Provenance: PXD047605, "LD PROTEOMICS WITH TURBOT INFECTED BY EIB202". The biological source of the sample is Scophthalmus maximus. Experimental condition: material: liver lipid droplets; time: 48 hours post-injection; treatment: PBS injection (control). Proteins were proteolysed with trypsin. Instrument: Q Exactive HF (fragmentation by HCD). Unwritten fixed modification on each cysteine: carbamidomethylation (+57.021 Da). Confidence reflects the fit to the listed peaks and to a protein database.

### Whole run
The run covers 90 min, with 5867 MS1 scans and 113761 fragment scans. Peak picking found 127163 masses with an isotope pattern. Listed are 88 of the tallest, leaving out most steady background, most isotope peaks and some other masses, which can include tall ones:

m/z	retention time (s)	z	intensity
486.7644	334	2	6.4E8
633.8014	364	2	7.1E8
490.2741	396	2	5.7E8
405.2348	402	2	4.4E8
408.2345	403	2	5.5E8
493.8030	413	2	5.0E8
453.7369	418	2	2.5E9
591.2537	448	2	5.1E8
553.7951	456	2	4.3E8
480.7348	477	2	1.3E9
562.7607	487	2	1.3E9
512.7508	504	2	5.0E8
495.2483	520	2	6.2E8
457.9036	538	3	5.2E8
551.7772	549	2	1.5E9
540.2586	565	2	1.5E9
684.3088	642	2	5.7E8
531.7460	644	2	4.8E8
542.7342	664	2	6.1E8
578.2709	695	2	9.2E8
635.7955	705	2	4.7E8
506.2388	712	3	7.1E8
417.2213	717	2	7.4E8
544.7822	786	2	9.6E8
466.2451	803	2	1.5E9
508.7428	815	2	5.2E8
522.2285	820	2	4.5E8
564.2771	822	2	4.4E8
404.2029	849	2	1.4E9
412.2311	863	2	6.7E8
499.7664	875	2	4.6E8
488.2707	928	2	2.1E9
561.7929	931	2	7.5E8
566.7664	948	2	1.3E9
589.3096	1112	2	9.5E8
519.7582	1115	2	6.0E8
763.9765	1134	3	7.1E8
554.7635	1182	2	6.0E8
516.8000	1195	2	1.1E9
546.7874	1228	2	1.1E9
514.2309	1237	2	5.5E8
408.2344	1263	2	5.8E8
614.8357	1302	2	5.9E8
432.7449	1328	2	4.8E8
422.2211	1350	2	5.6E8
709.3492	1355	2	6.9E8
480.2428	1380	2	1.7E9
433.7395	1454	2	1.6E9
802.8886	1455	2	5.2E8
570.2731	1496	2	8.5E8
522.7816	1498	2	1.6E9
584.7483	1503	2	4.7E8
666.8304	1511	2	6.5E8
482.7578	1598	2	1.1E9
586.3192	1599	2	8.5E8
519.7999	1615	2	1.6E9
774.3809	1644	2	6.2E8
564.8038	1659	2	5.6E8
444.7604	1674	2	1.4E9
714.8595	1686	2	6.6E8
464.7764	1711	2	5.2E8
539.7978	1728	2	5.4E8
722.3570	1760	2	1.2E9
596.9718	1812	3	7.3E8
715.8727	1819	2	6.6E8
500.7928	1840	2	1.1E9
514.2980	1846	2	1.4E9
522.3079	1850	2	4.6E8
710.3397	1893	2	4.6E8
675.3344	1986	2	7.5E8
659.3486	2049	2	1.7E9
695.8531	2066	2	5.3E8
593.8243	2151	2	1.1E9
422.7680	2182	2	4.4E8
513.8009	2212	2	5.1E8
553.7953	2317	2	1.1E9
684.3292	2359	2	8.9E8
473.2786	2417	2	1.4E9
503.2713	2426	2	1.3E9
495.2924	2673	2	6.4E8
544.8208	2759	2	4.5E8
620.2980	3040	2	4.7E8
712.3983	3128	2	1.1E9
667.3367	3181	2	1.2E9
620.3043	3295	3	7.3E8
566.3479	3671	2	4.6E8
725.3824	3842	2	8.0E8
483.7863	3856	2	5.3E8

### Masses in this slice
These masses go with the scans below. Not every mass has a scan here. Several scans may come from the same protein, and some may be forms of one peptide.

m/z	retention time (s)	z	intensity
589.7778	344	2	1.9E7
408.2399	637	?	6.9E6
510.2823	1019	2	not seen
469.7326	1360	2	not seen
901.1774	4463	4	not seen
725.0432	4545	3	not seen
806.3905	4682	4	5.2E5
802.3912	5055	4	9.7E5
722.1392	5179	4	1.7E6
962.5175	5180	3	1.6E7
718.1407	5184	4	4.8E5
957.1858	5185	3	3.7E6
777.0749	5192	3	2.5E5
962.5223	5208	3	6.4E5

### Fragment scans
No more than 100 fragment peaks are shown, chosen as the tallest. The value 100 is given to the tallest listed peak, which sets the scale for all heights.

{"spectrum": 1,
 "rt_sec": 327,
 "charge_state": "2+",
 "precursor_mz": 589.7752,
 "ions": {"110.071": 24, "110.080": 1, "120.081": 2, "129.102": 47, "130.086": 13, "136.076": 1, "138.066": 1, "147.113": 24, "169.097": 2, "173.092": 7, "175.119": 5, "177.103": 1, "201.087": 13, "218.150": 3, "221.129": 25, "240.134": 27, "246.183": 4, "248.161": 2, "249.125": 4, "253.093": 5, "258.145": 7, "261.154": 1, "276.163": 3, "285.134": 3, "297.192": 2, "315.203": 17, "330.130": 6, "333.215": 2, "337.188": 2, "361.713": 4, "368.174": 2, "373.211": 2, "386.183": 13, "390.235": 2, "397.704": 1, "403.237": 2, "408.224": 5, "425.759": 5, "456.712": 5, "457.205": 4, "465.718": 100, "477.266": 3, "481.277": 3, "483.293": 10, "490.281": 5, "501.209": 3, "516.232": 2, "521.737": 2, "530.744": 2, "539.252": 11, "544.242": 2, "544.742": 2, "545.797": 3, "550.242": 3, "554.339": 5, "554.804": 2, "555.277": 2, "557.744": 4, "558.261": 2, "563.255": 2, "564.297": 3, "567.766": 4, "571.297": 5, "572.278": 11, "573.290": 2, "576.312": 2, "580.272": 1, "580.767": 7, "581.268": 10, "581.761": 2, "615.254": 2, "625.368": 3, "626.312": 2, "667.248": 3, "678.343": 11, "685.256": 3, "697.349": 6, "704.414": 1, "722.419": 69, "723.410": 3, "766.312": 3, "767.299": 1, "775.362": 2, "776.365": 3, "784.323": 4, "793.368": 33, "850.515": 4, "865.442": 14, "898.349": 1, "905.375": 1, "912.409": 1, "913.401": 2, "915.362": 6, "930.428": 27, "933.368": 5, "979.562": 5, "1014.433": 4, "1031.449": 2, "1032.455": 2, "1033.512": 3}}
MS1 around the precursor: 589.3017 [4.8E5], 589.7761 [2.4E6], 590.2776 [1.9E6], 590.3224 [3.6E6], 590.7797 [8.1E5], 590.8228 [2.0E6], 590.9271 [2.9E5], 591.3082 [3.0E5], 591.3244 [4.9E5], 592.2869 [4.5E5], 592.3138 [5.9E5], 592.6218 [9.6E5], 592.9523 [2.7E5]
Peptide call: TFHDNSSGSVK
Est. probability: 0.99
Ion assignments: 110.07 immonium H | 120.08 immonium F | 129.10 y1-H2O | 130.09 y1-NH3 | 147.11 y1 | 221.13 a2 | 246.18 y2 | 249.13 b2 | 253.09 HD internal | 285.13 FH internal | 315.20 y3-H2O | 333.22 y3 | 368.17 b3-H2O | 373.21 y4-NH3 | 386.18 b3 | 390.24 y4 | 456.71 y9-H2O++ | 457.21 y9-NH3++ | 465.72 y9++ | 477.27 y5 | 501.21 b4 | 530.74 y10-NH3++ | 539.25 y10++ | 564.30 y6 | 580.77 parent-H2O++ | 581.27 parent-NH3++ | 615.25 b5 | 678.34 y7 | 685.26 b6-NH3 | 775.36 y8-H2O | 793.37 y8 | 905.38 a9 | 912.41 y9-H2O | 913.40 y9-NH3 | 915.36 b9-H2O | 930.43 y9 | 933.37 b9 | 1014.43 b10-H2O
Likely interfering peptide: AEEKPAAPAPAK, 2+, precursor 590.32. Ions: 201.09 b2 | 218.15 y2 | 330.13 b3 | 483.29 y5 | 555.28 b5 | 625.37 y7 | 626.31 b6 | 697.35 b7 | 722.42 y8 | 850.52 y9 | 865.44 b9 | 979.56 y10

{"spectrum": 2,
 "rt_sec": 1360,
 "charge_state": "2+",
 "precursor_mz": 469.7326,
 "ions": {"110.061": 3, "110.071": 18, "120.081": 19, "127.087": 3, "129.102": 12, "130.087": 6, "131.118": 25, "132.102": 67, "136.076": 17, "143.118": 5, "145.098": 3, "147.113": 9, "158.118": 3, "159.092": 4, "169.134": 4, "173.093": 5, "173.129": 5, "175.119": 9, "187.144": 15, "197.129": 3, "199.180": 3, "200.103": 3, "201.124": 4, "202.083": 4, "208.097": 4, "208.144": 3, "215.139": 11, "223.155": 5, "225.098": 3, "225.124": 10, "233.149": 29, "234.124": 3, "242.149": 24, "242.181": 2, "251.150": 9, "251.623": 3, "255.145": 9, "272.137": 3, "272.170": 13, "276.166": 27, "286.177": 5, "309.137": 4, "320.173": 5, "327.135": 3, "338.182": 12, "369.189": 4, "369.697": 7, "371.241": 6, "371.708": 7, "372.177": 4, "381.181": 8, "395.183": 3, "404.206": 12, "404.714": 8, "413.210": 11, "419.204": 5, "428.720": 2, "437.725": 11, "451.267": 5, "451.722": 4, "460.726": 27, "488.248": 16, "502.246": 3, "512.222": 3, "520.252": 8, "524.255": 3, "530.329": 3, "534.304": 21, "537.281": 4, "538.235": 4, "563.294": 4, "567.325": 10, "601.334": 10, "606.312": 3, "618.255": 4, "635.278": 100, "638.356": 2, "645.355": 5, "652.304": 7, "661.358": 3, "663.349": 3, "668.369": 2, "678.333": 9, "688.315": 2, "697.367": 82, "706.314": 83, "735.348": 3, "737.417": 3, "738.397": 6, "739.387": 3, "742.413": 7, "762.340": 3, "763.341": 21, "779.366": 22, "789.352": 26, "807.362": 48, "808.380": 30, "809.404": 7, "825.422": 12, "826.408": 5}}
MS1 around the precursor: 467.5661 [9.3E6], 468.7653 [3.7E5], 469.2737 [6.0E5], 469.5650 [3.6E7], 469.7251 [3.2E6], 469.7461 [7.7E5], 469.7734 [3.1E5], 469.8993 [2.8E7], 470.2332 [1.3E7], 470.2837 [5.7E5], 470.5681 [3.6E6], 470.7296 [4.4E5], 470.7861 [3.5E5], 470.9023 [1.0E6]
Peptide call: RDFTDATI
Est. probability: 0.99
Ion assignments: 120.08 immonium F | 132.10 y1 | 215.14 y2-H2O | 233.15 y2 | 251.62 b4-H2O++ | 272.14 b2 | 286.18 y3-H2O | 309.14 b5-H2O++ | 395.18 b7-H2O++ | 419.20 b3 | 460.73 parent-H2O++ | 502.25 b4-H2O | 520.25 b4 | 618.26 b5-NH3 | 635.28 b5 | 706.31 b6 | 779.37 a7 | 789.35 b7-H2O | 807.36 b7

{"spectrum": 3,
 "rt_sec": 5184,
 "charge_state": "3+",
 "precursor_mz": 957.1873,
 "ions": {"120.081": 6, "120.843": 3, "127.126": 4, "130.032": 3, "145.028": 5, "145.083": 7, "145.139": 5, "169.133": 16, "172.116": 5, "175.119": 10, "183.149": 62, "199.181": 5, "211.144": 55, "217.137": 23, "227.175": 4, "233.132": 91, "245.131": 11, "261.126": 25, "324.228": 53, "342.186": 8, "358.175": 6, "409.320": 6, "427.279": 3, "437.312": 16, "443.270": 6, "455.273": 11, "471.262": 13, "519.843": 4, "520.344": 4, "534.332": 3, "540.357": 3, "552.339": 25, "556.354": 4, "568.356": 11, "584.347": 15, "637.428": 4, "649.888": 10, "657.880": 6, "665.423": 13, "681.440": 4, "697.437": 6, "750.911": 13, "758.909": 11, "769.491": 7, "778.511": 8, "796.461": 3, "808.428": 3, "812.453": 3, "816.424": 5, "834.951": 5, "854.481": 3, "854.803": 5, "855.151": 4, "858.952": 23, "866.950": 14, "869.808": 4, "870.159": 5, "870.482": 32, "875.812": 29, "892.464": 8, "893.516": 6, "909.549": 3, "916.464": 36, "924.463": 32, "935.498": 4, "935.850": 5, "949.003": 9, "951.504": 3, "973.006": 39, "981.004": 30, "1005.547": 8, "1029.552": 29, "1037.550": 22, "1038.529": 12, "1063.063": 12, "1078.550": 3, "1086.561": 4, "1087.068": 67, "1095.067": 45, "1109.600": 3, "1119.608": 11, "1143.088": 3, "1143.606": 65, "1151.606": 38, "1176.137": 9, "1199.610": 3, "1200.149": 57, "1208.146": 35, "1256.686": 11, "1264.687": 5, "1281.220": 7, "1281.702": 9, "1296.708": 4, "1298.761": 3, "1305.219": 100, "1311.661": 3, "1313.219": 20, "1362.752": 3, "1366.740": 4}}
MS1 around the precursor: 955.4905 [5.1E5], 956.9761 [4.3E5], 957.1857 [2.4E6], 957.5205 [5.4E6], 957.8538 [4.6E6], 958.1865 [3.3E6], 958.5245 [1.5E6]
Peptide call: M[Oxidation]LPILLDLLDTDSDMELRPLTGLLR
Est. probability: 0.95
Ion assignments: 175.12 y1 | 183.15 LP-CO internal | 199.18 IL-CO internal | 211.14 LP internal | 227.18 IL internal | 233.13 a2 | 261.13 b2 | 324.23 LPI internal | 358.18 b3 | 437.31 LPIL internal | 443.27 a4 | 471.26 b4 | 519.84 y9++ | 520.34 y9++ isotope | 552.34 PILLD internal | 556.35 a5 | 584.35 b5 | 649.89 y11++ | 665.42 PILLDL internal | 697.44 b6 | 750.91 y13++ | 769.49 y7 | 808.43 y14++ | 812.45 b7 | 858.95 y15++ | 870.48 y23+++ | 916.46 y16++ | 935.85 parent-CH4SO+++ | 951.50 parent-NH3+++ | 973.01 y17++ | 1029.55 y18++ | 1078.55 y19-NH3++ | 1087.07 y19++ | 1143.61 y20++ | 1200.15 y21++ | 1256.69 y22++ | 1296.71 y23-NH3++ | 1298.76 y11 | 1305.22 y23++

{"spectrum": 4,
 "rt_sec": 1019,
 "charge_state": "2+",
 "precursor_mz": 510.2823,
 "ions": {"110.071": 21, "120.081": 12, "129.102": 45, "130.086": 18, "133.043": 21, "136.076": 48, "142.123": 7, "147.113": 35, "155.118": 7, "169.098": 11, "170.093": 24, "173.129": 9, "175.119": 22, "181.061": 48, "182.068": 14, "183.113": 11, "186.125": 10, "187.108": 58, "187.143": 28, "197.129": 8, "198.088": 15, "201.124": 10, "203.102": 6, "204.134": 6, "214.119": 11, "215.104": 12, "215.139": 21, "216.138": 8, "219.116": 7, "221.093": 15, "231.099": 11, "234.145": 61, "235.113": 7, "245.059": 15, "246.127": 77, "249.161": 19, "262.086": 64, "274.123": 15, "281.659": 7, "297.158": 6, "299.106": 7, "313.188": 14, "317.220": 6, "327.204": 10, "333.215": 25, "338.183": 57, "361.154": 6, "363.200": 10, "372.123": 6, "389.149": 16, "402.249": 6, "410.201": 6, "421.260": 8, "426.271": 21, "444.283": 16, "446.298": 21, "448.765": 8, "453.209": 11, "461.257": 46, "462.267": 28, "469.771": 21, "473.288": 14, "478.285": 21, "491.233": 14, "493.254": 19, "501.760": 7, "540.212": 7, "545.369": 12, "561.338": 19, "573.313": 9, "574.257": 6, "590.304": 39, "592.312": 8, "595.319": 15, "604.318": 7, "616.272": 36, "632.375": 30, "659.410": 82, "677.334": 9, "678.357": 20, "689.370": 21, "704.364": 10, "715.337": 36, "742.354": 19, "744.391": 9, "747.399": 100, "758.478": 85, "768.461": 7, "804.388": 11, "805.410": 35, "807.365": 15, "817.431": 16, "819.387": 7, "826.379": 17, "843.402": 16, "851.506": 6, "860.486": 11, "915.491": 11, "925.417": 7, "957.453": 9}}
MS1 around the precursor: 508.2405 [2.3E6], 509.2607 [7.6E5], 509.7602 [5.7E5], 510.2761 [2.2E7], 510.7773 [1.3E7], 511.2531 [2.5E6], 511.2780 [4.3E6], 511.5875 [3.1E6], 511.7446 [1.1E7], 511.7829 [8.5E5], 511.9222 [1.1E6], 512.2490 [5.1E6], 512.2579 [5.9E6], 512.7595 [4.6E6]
Peptide call: NM[Oxidation]VNVLVSK
Est. probability: 0.99
Ion assignments: 129.10 y1-H2O | 130.09 y1-NH3 | 147.11 y1 | 198.09 b2-CH4SO | 215.14 y4-NH3++ | 234.15 y2 | 245.06 b2-NH3 | 262.09 b2 | 297.16 b3-CH4SO | 313.19 VNV internal | 327.20 NVL internal | 333.22 y3 | 361.15 b3 | 426.27 VNVL internal | 446.30 y4 | 478.29 parent-CH4SO++ | 545.37 y5 | 659.41 y6 | 758.48 y7

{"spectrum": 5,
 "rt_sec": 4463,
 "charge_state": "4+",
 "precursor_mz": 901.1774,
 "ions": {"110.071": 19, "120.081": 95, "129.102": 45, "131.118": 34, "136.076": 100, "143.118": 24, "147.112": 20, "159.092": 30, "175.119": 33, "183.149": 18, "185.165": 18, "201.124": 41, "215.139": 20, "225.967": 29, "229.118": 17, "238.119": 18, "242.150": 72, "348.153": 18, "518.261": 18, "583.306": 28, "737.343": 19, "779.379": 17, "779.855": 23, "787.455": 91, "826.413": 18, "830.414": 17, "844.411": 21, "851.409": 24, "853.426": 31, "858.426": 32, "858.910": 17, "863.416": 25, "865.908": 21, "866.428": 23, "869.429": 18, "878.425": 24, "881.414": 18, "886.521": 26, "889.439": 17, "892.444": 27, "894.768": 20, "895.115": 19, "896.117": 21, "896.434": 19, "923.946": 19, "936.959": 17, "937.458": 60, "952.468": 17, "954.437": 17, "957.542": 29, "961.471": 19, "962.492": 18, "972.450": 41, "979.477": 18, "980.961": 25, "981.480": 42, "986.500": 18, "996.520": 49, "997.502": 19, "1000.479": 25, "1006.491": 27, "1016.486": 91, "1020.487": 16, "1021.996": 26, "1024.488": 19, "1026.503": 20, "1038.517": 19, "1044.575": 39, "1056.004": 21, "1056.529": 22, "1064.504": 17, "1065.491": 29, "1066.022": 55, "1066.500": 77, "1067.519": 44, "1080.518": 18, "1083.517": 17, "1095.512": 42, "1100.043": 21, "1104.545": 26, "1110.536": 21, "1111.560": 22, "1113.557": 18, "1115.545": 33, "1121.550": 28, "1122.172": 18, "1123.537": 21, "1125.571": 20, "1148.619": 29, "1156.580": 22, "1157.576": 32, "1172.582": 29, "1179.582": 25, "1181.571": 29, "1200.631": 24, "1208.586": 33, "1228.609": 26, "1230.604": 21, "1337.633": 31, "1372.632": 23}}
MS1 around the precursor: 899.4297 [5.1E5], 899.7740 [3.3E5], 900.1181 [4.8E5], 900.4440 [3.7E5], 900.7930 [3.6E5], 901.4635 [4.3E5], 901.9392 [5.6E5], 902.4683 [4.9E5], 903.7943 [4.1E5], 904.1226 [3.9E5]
Peptide call: LPCDGLQTSPSSEVVANMCGALNHLVTCSSVAAR
Est. probability: 0.90
Ion assignments: 110.07 immonium H | 175.12 y1 | 183.15 a2 | 851.41 y8 | 858.43 y16++ | 923.95 y17++ | 954.44 b9-H2O | 972.45 b9 | 980.96 y18++ | 1016.49 y19++ | 1020.49 y29+++ | 1066.02 y20++ | 1115.55 y21++ | 1200.63 y11 | 1372.63 b13

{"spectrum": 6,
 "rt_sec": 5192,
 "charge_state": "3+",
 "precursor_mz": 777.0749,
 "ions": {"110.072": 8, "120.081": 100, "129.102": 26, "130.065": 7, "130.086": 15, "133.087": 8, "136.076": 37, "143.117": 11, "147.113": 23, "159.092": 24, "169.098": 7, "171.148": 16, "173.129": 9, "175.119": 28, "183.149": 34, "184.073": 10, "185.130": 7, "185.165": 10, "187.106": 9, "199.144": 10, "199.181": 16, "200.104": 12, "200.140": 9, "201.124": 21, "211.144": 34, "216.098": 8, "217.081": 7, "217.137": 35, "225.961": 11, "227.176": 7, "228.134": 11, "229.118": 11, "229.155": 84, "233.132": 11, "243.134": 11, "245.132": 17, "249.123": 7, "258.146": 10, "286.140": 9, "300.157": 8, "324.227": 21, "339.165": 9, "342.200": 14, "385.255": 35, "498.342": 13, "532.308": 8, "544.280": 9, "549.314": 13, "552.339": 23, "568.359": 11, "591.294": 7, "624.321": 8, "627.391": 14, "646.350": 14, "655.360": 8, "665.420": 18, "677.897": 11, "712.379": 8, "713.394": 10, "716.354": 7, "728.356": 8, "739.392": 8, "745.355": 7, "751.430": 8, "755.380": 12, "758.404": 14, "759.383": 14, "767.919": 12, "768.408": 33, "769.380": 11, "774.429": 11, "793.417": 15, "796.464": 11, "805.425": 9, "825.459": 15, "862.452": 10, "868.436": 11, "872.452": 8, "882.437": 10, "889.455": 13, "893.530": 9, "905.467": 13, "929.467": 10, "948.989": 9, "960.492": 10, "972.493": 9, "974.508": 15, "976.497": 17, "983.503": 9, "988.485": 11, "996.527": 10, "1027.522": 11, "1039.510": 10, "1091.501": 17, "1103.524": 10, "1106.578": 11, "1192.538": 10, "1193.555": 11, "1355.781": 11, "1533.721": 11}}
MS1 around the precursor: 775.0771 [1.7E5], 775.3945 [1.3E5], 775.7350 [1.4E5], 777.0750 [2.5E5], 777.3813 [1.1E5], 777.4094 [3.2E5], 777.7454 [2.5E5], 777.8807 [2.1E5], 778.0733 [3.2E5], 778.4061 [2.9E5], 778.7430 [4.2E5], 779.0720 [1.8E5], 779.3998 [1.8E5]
Peptide call: MLPILLDLLDTDSDM[Oxidation]ELRPL
Est. probability: 0.99
Ion assignments: 211.14 y2-H2O | 217.14 a2 | 229.16 y2 | 245.13 b2 | 324.23 LPI internal | 385.26 y3 | 498.34 y4 | 552.34 PILLD internal | 568.36 b5 | 627.39 y5 | 665.42 PILLDL internal | 774.43 y6 | 796.46 b7 | 889.46 y7 | 929.47 y16-NH3++ | 1091.50 y9 | 1192.54 y10 | 1533.72 y13

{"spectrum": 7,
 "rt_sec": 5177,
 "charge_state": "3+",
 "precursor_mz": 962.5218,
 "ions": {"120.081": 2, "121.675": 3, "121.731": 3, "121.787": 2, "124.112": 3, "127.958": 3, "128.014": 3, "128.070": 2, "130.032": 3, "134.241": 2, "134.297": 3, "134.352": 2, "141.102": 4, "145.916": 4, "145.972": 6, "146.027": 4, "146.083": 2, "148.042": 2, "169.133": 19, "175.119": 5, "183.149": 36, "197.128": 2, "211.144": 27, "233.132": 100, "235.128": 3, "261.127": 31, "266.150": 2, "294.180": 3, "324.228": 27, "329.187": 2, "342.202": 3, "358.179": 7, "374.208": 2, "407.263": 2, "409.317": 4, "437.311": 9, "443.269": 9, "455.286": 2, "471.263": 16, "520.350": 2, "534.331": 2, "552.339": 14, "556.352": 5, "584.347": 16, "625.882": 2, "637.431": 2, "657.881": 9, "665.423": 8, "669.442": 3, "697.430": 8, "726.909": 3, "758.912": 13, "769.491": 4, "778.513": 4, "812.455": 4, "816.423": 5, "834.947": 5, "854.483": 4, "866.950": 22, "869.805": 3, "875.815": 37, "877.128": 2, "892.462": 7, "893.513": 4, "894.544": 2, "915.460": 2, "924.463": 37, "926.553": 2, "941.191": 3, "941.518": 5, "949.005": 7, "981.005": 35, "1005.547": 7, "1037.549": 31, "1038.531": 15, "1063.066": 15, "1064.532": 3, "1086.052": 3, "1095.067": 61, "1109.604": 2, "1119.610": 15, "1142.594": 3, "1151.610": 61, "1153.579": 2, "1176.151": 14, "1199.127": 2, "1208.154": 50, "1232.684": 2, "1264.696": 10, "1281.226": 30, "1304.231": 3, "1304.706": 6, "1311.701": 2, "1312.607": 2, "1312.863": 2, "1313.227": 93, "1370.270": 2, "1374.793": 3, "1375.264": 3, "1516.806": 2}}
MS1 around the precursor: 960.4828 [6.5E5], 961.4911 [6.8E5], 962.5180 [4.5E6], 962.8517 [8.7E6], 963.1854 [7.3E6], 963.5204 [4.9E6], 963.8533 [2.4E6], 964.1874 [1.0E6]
Compared with scan 3, this peptide measures about 16.00 Da heavier. The peaks in common include scan 3's b2, b3, b4, b5, b6, b7, y1 and y7. Shifted by that mass, divided by the ion's charge: that scan's y11++ to 657.88, y13++ to 758.91, y14++ to 816.42, y15++ to 866.95, y16++ to 924.46.
Peptide call: M[Oxidation]LPILLDLLDTDSDM[Oxidation]ELRPLTGLLR
Est. probability: 0.99
Ion assignments: 175.12 y1 | 183.15 LP-CO internal | 197.13 b2-CH4SO | 211.14 LP internal | 233.13 a2 | 261.13 b2 | 294.18 b3-CH4SO | 324.23 LPI internal | 342.20 LLD internal | 358.18 b3 | 407.26 b4-CH4SO | 437.31 LPIL internal | 443.27 a4 | 455.29 ILLD internal | 471.26 b4 | 520.35 b5-CH4SO | 552.34 PILLD internal | 556.35 a5 | 584.35 b5 | 625.88 y11-CH4SO++ | 657.88 y11++ | 665.42 PILLDL internal | 697.43 b6 | 726.91 y13-CH4SO++ | 758.91 y13++ | 769.49 y7 | 812.46 b7 | 816.42 y14++ | 834.95 y15-CH4SO++ | 866.95 y15++ | 875.82 y23+++ | 892.46 y16-CH4SO++ | 915.46 y16-H2O++ | 924.46 y16++ | 949.01 y17-CH4SO++ | 981.01 y17++ | 1005.55 y18-CH4SO++ | 1037.55 y18++ | 1063.07 y19-CH4SO++ | 1086.05 y19-H2O++ | 1095.07 y19++ | 1142.59 y20-H2O++ | 1151.61 y20++ | 1176.15 y21-CH4SO++ | 1199.13 y21-H2O++ | 1208.15 y21++ | 1232.68 y22-CH4SO++ | 1264.70 y22++ | 1304.71 y23-NH3++ | 1313.23 y23++ | 1516.81 y13

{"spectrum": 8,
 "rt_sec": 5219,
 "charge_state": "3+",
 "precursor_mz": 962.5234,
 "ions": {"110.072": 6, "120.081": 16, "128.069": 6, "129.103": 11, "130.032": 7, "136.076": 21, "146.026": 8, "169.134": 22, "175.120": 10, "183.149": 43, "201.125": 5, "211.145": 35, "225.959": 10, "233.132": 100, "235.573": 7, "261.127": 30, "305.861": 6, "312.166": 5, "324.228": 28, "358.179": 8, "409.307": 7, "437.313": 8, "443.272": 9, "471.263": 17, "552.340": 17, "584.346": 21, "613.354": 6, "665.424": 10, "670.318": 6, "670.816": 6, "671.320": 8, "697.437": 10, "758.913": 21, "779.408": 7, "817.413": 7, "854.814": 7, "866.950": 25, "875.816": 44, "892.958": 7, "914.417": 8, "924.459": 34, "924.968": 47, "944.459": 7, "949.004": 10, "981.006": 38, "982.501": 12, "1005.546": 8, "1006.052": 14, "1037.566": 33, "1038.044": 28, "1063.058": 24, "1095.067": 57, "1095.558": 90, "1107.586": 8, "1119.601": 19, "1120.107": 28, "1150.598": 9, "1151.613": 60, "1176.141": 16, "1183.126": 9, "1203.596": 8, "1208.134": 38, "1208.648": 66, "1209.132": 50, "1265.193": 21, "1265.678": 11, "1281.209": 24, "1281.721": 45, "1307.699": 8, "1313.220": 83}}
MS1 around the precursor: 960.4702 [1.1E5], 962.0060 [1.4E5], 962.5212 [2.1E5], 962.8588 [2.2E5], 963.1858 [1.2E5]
The same precursor as scan 7. Recurring here: that scan's y16++, y17++, y18++, y19++, y20++, y21++, y23++ and y23+++.
Peptide call: M[Oxidation]LPILLDLLDTDSDM[Oxidation]ELRPLTGLLR
Est. probability: 0.90
Ion assignments: 175.12 y1 | 233.13 a2 | 261.13 b2 | 324.23 LPI internal | 358.18 b3 | 437.31 LPIL internal | 443.27 a4 | 471.26 b4 | 552.34 PILLD internal | 584.35 b5 | 665.42 PILLDL internal | 697.44 b6 | 758.91 y13++ | 866.95 y15++ | 875.82 y23+++ | 924.46 y16++ | 924.97 y16++ isotope | 949.00 y17-CH4SO++ | 981.01 y17++ | 1005.55 y18-CH4SO++ | 1006.05 y18-CH4SO++ isotope | 1037.57 y18++ | 1063.06 y19-CH4SO++ | 1095.07 y19++ | 1119.60 y20-CH4SO++ | 1120.11 y20-CH4SO++ isotope | 1151.61 y20++ | 1176.14 y21-CH4SO++ | 1208.13 y21++ | 1281.21 y23-CH4SO++ | 1281.72 y23-CH4SO++ isotope | 1313.22 y23++

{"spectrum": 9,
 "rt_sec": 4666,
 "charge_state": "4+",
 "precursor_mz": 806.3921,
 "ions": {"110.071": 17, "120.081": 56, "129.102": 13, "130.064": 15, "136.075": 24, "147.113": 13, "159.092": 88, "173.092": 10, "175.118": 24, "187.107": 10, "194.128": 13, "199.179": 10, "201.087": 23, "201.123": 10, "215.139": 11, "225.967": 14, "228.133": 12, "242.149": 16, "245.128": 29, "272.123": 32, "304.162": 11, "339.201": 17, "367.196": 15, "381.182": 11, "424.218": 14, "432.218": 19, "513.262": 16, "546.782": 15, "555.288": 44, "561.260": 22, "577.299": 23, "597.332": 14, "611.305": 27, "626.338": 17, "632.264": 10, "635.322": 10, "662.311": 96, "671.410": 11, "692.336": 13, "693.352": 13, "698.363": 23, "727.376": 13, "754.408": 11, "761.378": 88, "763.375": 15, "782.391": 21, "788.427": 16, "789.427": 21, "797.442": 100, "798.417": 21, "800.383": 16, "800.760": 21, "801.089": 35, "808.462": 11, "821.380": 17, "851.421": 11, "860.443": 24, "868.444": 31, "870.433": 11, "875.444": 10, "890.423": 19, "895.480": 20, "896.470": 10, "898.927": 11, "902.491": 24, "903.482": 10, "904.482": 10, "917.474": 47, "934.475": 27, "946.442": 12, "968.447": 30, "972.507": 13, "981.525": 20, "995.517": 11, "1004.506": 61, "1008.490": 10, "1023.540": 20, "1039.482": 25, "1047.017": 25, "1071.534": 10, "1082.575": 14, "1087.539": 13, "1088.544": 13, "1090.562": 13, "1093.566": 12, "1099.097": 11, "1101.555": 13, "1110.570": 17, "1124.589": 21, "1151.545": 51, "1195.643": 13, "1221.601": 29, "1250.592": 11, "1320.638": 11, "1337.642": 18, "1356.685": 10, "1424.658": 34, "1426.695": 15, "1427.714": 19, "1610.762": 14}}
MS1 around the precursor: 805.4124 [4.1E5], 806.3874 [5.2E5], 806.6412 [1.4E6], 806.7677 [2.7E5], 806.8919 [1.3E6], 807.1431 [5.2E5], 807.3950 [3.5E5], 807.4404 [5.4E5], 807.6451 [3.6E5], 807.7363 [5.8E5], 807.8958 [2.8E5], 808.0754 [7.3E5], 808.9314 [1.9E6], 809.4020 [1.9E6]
Peptide call: EAAIGALQNITSGEAWWSSVM[Oxidation]SGVVTEQER
Est. probability: 0.99
Ion assignments: 159.09 immonium W | 173.09 a2 | 175.12 y1 | 201.09 b2 | 242.15 AIG internal | 272.12 b3 | 304.16 y2 | 367.20 b4-H2O | 424.22 b5-H2O | 432.22 y3 | 513.26 b6 | 561.26 y4 | 662.31 y5 | 754.41 b8 | 761.38 y6 | 851.42 b9-NH3 | 860.44 y7 | 868.44 b9 | 898.93 y15++ | 917.47 y8 | 981.53 b10 | 1004.51 y9 | 1082.58 b11 | 1087.54 y10-CH4SO | 1088.54 y10-CH4SO isotope | 1151.55 y10 | 1250.59 y11 | 1337.64 y12 | 1424.66 y13 | 1426.70 b15 | 1610.76 y14

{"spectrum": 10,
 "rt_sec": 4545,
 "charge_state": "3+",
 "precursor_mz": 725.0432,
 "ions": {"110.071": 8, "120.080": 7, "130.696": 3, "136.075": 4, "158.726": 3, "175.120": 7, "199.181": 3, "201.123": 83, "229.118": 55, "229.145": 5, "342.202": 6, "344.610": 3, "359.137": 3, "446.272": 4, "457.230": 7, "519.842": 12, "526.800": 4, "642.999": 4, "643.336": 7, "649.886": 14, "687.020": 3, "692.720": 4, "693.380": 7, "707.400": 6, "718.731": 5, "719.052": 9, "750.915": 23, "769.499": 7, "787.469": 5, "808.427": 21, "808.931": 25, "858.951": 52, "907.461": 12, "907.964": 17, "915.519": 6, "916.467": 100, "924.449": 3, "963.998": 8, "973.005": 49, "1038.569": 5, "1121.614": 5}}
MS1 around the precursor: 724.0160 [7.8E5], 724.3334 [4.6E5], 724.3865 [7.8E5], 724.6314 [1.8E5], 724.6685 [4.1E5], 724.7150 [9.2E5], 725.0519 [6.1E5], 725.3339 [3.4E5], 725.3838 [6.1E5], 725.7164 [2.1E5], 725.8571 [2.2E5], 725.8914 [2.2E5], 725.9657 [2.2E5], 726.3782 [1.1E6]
Relative to scan 3, this peptide measures about 696.43 Da lighter. Recurring here: that scan's y7, y9++, y11++, y13++, y14++, y15++, y16++ and y17++.
Peptide call: DLLDTDSDMELRPLTGLLR
Est. probability: 0.99
Ion assignments: 175.12 y1 | 201.12 a2 | 229.12 b2 | 342.20 b3 | 457.23 b4 | 519.84 y9++ | 649.89 y11++ | 707.40 y12++ | 750.92 y13++ | 769.50 y7 | 808.43 y14++ | 808.93 y14++ isotope | 858.95 y15++ | 907.46 y16-H2O++ | 907.96 y16-H2O++ isotope | 916.47 y16++ | 964.00 y17-H2O++ | 973.01 y17++

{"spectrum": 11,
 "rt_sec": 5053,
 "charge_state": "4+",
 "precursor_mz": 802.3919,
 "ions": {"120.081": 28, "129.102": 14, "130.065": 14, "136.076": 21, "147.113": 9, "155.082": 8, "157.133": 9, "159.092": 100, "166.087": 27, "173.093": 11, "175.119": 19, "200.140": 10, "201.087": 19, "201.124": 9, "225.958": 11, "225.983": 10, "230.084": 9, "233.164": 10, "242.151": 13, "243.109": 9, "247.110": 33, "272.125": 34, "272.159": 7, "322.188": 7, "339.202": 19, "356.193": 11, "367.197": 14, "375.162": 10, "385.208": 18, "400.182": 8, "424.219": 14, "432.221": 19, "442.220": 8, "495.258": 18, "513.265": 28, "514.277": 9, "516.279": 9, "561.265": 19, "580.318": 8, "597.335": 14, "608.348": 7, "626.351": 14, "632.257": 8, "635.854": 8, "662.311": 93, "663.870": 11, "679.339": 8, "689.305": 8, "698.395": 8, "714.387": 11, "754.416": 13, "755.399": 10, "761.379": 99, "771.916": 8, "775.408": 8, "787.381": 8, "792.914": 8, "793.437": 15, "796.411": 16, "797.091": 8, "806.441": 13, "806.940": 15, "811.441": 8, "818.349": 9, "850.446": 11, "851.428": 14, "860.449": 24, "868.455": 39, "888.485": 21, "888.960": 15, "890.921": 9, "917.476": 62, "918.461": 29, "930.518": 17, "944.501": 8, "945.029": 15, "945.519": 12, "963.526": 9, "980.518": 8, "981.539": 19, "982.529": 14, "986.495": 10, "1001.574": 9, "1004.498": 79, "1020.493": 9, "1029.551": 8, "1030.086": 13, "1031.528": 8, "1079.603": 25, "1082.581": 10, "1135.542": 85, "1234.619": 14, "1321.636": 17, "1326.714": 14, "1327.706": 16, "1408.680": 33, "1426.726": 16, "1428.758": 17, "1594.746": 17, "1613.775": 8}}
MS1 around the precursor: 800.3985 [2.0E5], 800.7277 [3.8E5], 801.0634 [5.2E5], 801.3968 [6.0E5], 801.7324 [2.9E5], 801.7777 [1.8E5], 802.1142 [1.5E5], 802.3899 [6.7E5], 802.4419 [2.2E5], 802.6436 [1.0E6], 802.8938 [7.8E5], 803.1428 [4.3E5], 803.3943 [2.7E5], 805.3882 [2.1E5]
Compared with scan 9, the neutral mass is about 16.00 Da lighter. The peaks in common include that scan's y1, y3, y4, y5, y6, y7, y8 and y9. Moved by the same mass, divided by the ion's charge: that scan's y10 to 1135.54, y12 to 1321.64, y13 to 1408.68, y14 to 1594.75, y15++ to 890.92.
Peptide call: EAAIGALQNITSGEAWWSSVMSGVVTEQER
Est. probability: 0.99
Ion assignments: 159.09 immonium W | 173.09 a2 | 175.12 y1 | 201.09 b2 | 201.12 VT internal | 242.15 LQ internal | 243.11 QN internal | 272.13 b3 | 356.19 LQN internal | 367.20 b4-H2O | 385.21 b4 | 424.22 b5-H2O | 432.22 y3 | 495.26 b6-H2O | 513.27 b6 | 561.27 y4 | 608.35 b7-H2O | 626.35 b7 | 662.31 y5 | 754.42 b8 | 761.38 y6 | 850.45 b9-H2O | 851.43 b9-NH3 | 860.45 y7 | 868.46 b9 | 890.92 y15++ | 917.48 y8 | 963.53 b10-H2O | 981.54 b10 | 986.50 y9-H2O | 1004.50 y9 | 1082.58 b11 | 1135.54 y10 | 1234.62 y11 | 1321.64 y12 | 1408.68 y13 | 1426.73 b15 | 1594.75 y14

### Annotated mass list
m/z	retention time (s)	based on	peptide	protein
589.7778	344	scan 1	TFHDNSSGSVK	Putative plakophilin-3-like (A0A2U9BDK6)
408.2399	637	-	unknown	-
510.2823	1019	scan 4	NM[Oxidation]VNVLVSK	Putative plakophilin-3-like (A0A2U9BDK6)
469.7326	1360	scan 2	RDFTDATI	Putative plakophilin-3-like (A0A2U9BDK6)
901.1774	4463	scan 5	LPCDGLQTSPSSEVVANMCGALNHLVTCSSVAAR	Putative plakophilin-3-like (A0A2U9BDK6)
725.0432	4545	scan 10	DLLDTDSDMELRPLTGLLR	Putative plakophilin-3-like (A0A2U9BDK6)
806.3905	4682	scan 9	EAAIGALQNITSGEAWWSSVM[Oxidation]SGVVTEQER	Putative plakophilin-3-like (A0A2U9BDK6)
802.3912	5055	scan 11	EAAIGALQNITSGEAWWSSVMSGVVTEQER	Putative plakophilin-3-like (A0A2U9BDK6)
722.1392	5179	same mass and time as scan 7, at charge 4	M[Oxidation]LPILLDLLDTDSDM[Oxidation]ELRPLTGLLR	Putative plakophilin-3-like (A0A2U9BDK6)
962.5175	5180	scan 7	M[Oxidation]LPILLDLLDTDSDM[Oxidation]ELRPLTGLLR	Putative plakophilin-3-like (A0A2U9BDK6)
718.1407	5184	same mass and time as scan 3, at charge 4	M[Oxidation]LPILLDLLDTDSDMELRPLTGLLR	Putative plakophilin-3-like (A0A2U9BDK6)
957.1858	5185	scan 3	M[Oxidation]LPILLDLLDTDSDMELRPLTGLLR	Putative plakophilin-3-like (A0A2U9BDK6)
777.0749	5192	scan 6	MLPILLDLLDTDSDM[Oxidation]ELRPL	Putative plakophilin-3-like (A0A2U9BDK6)
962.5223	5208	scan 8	M[Oxidation]LPILLDLLDTDSDM[Oxidation]ELRPLTGLLR	Putative plakophilin-3-like (A0A2U9BDK6)

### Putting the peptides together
- Scans 1, 2, 3, 4, 5, 6, 7, 8, 9, 10 and 11: 8 peptides of Putative plakophilin-3-like (SMAX5B_003236, A0A2U9BDK6). These scans cover residues 601-655, 670-712, 728-738 and 768-775 of its 775 residues.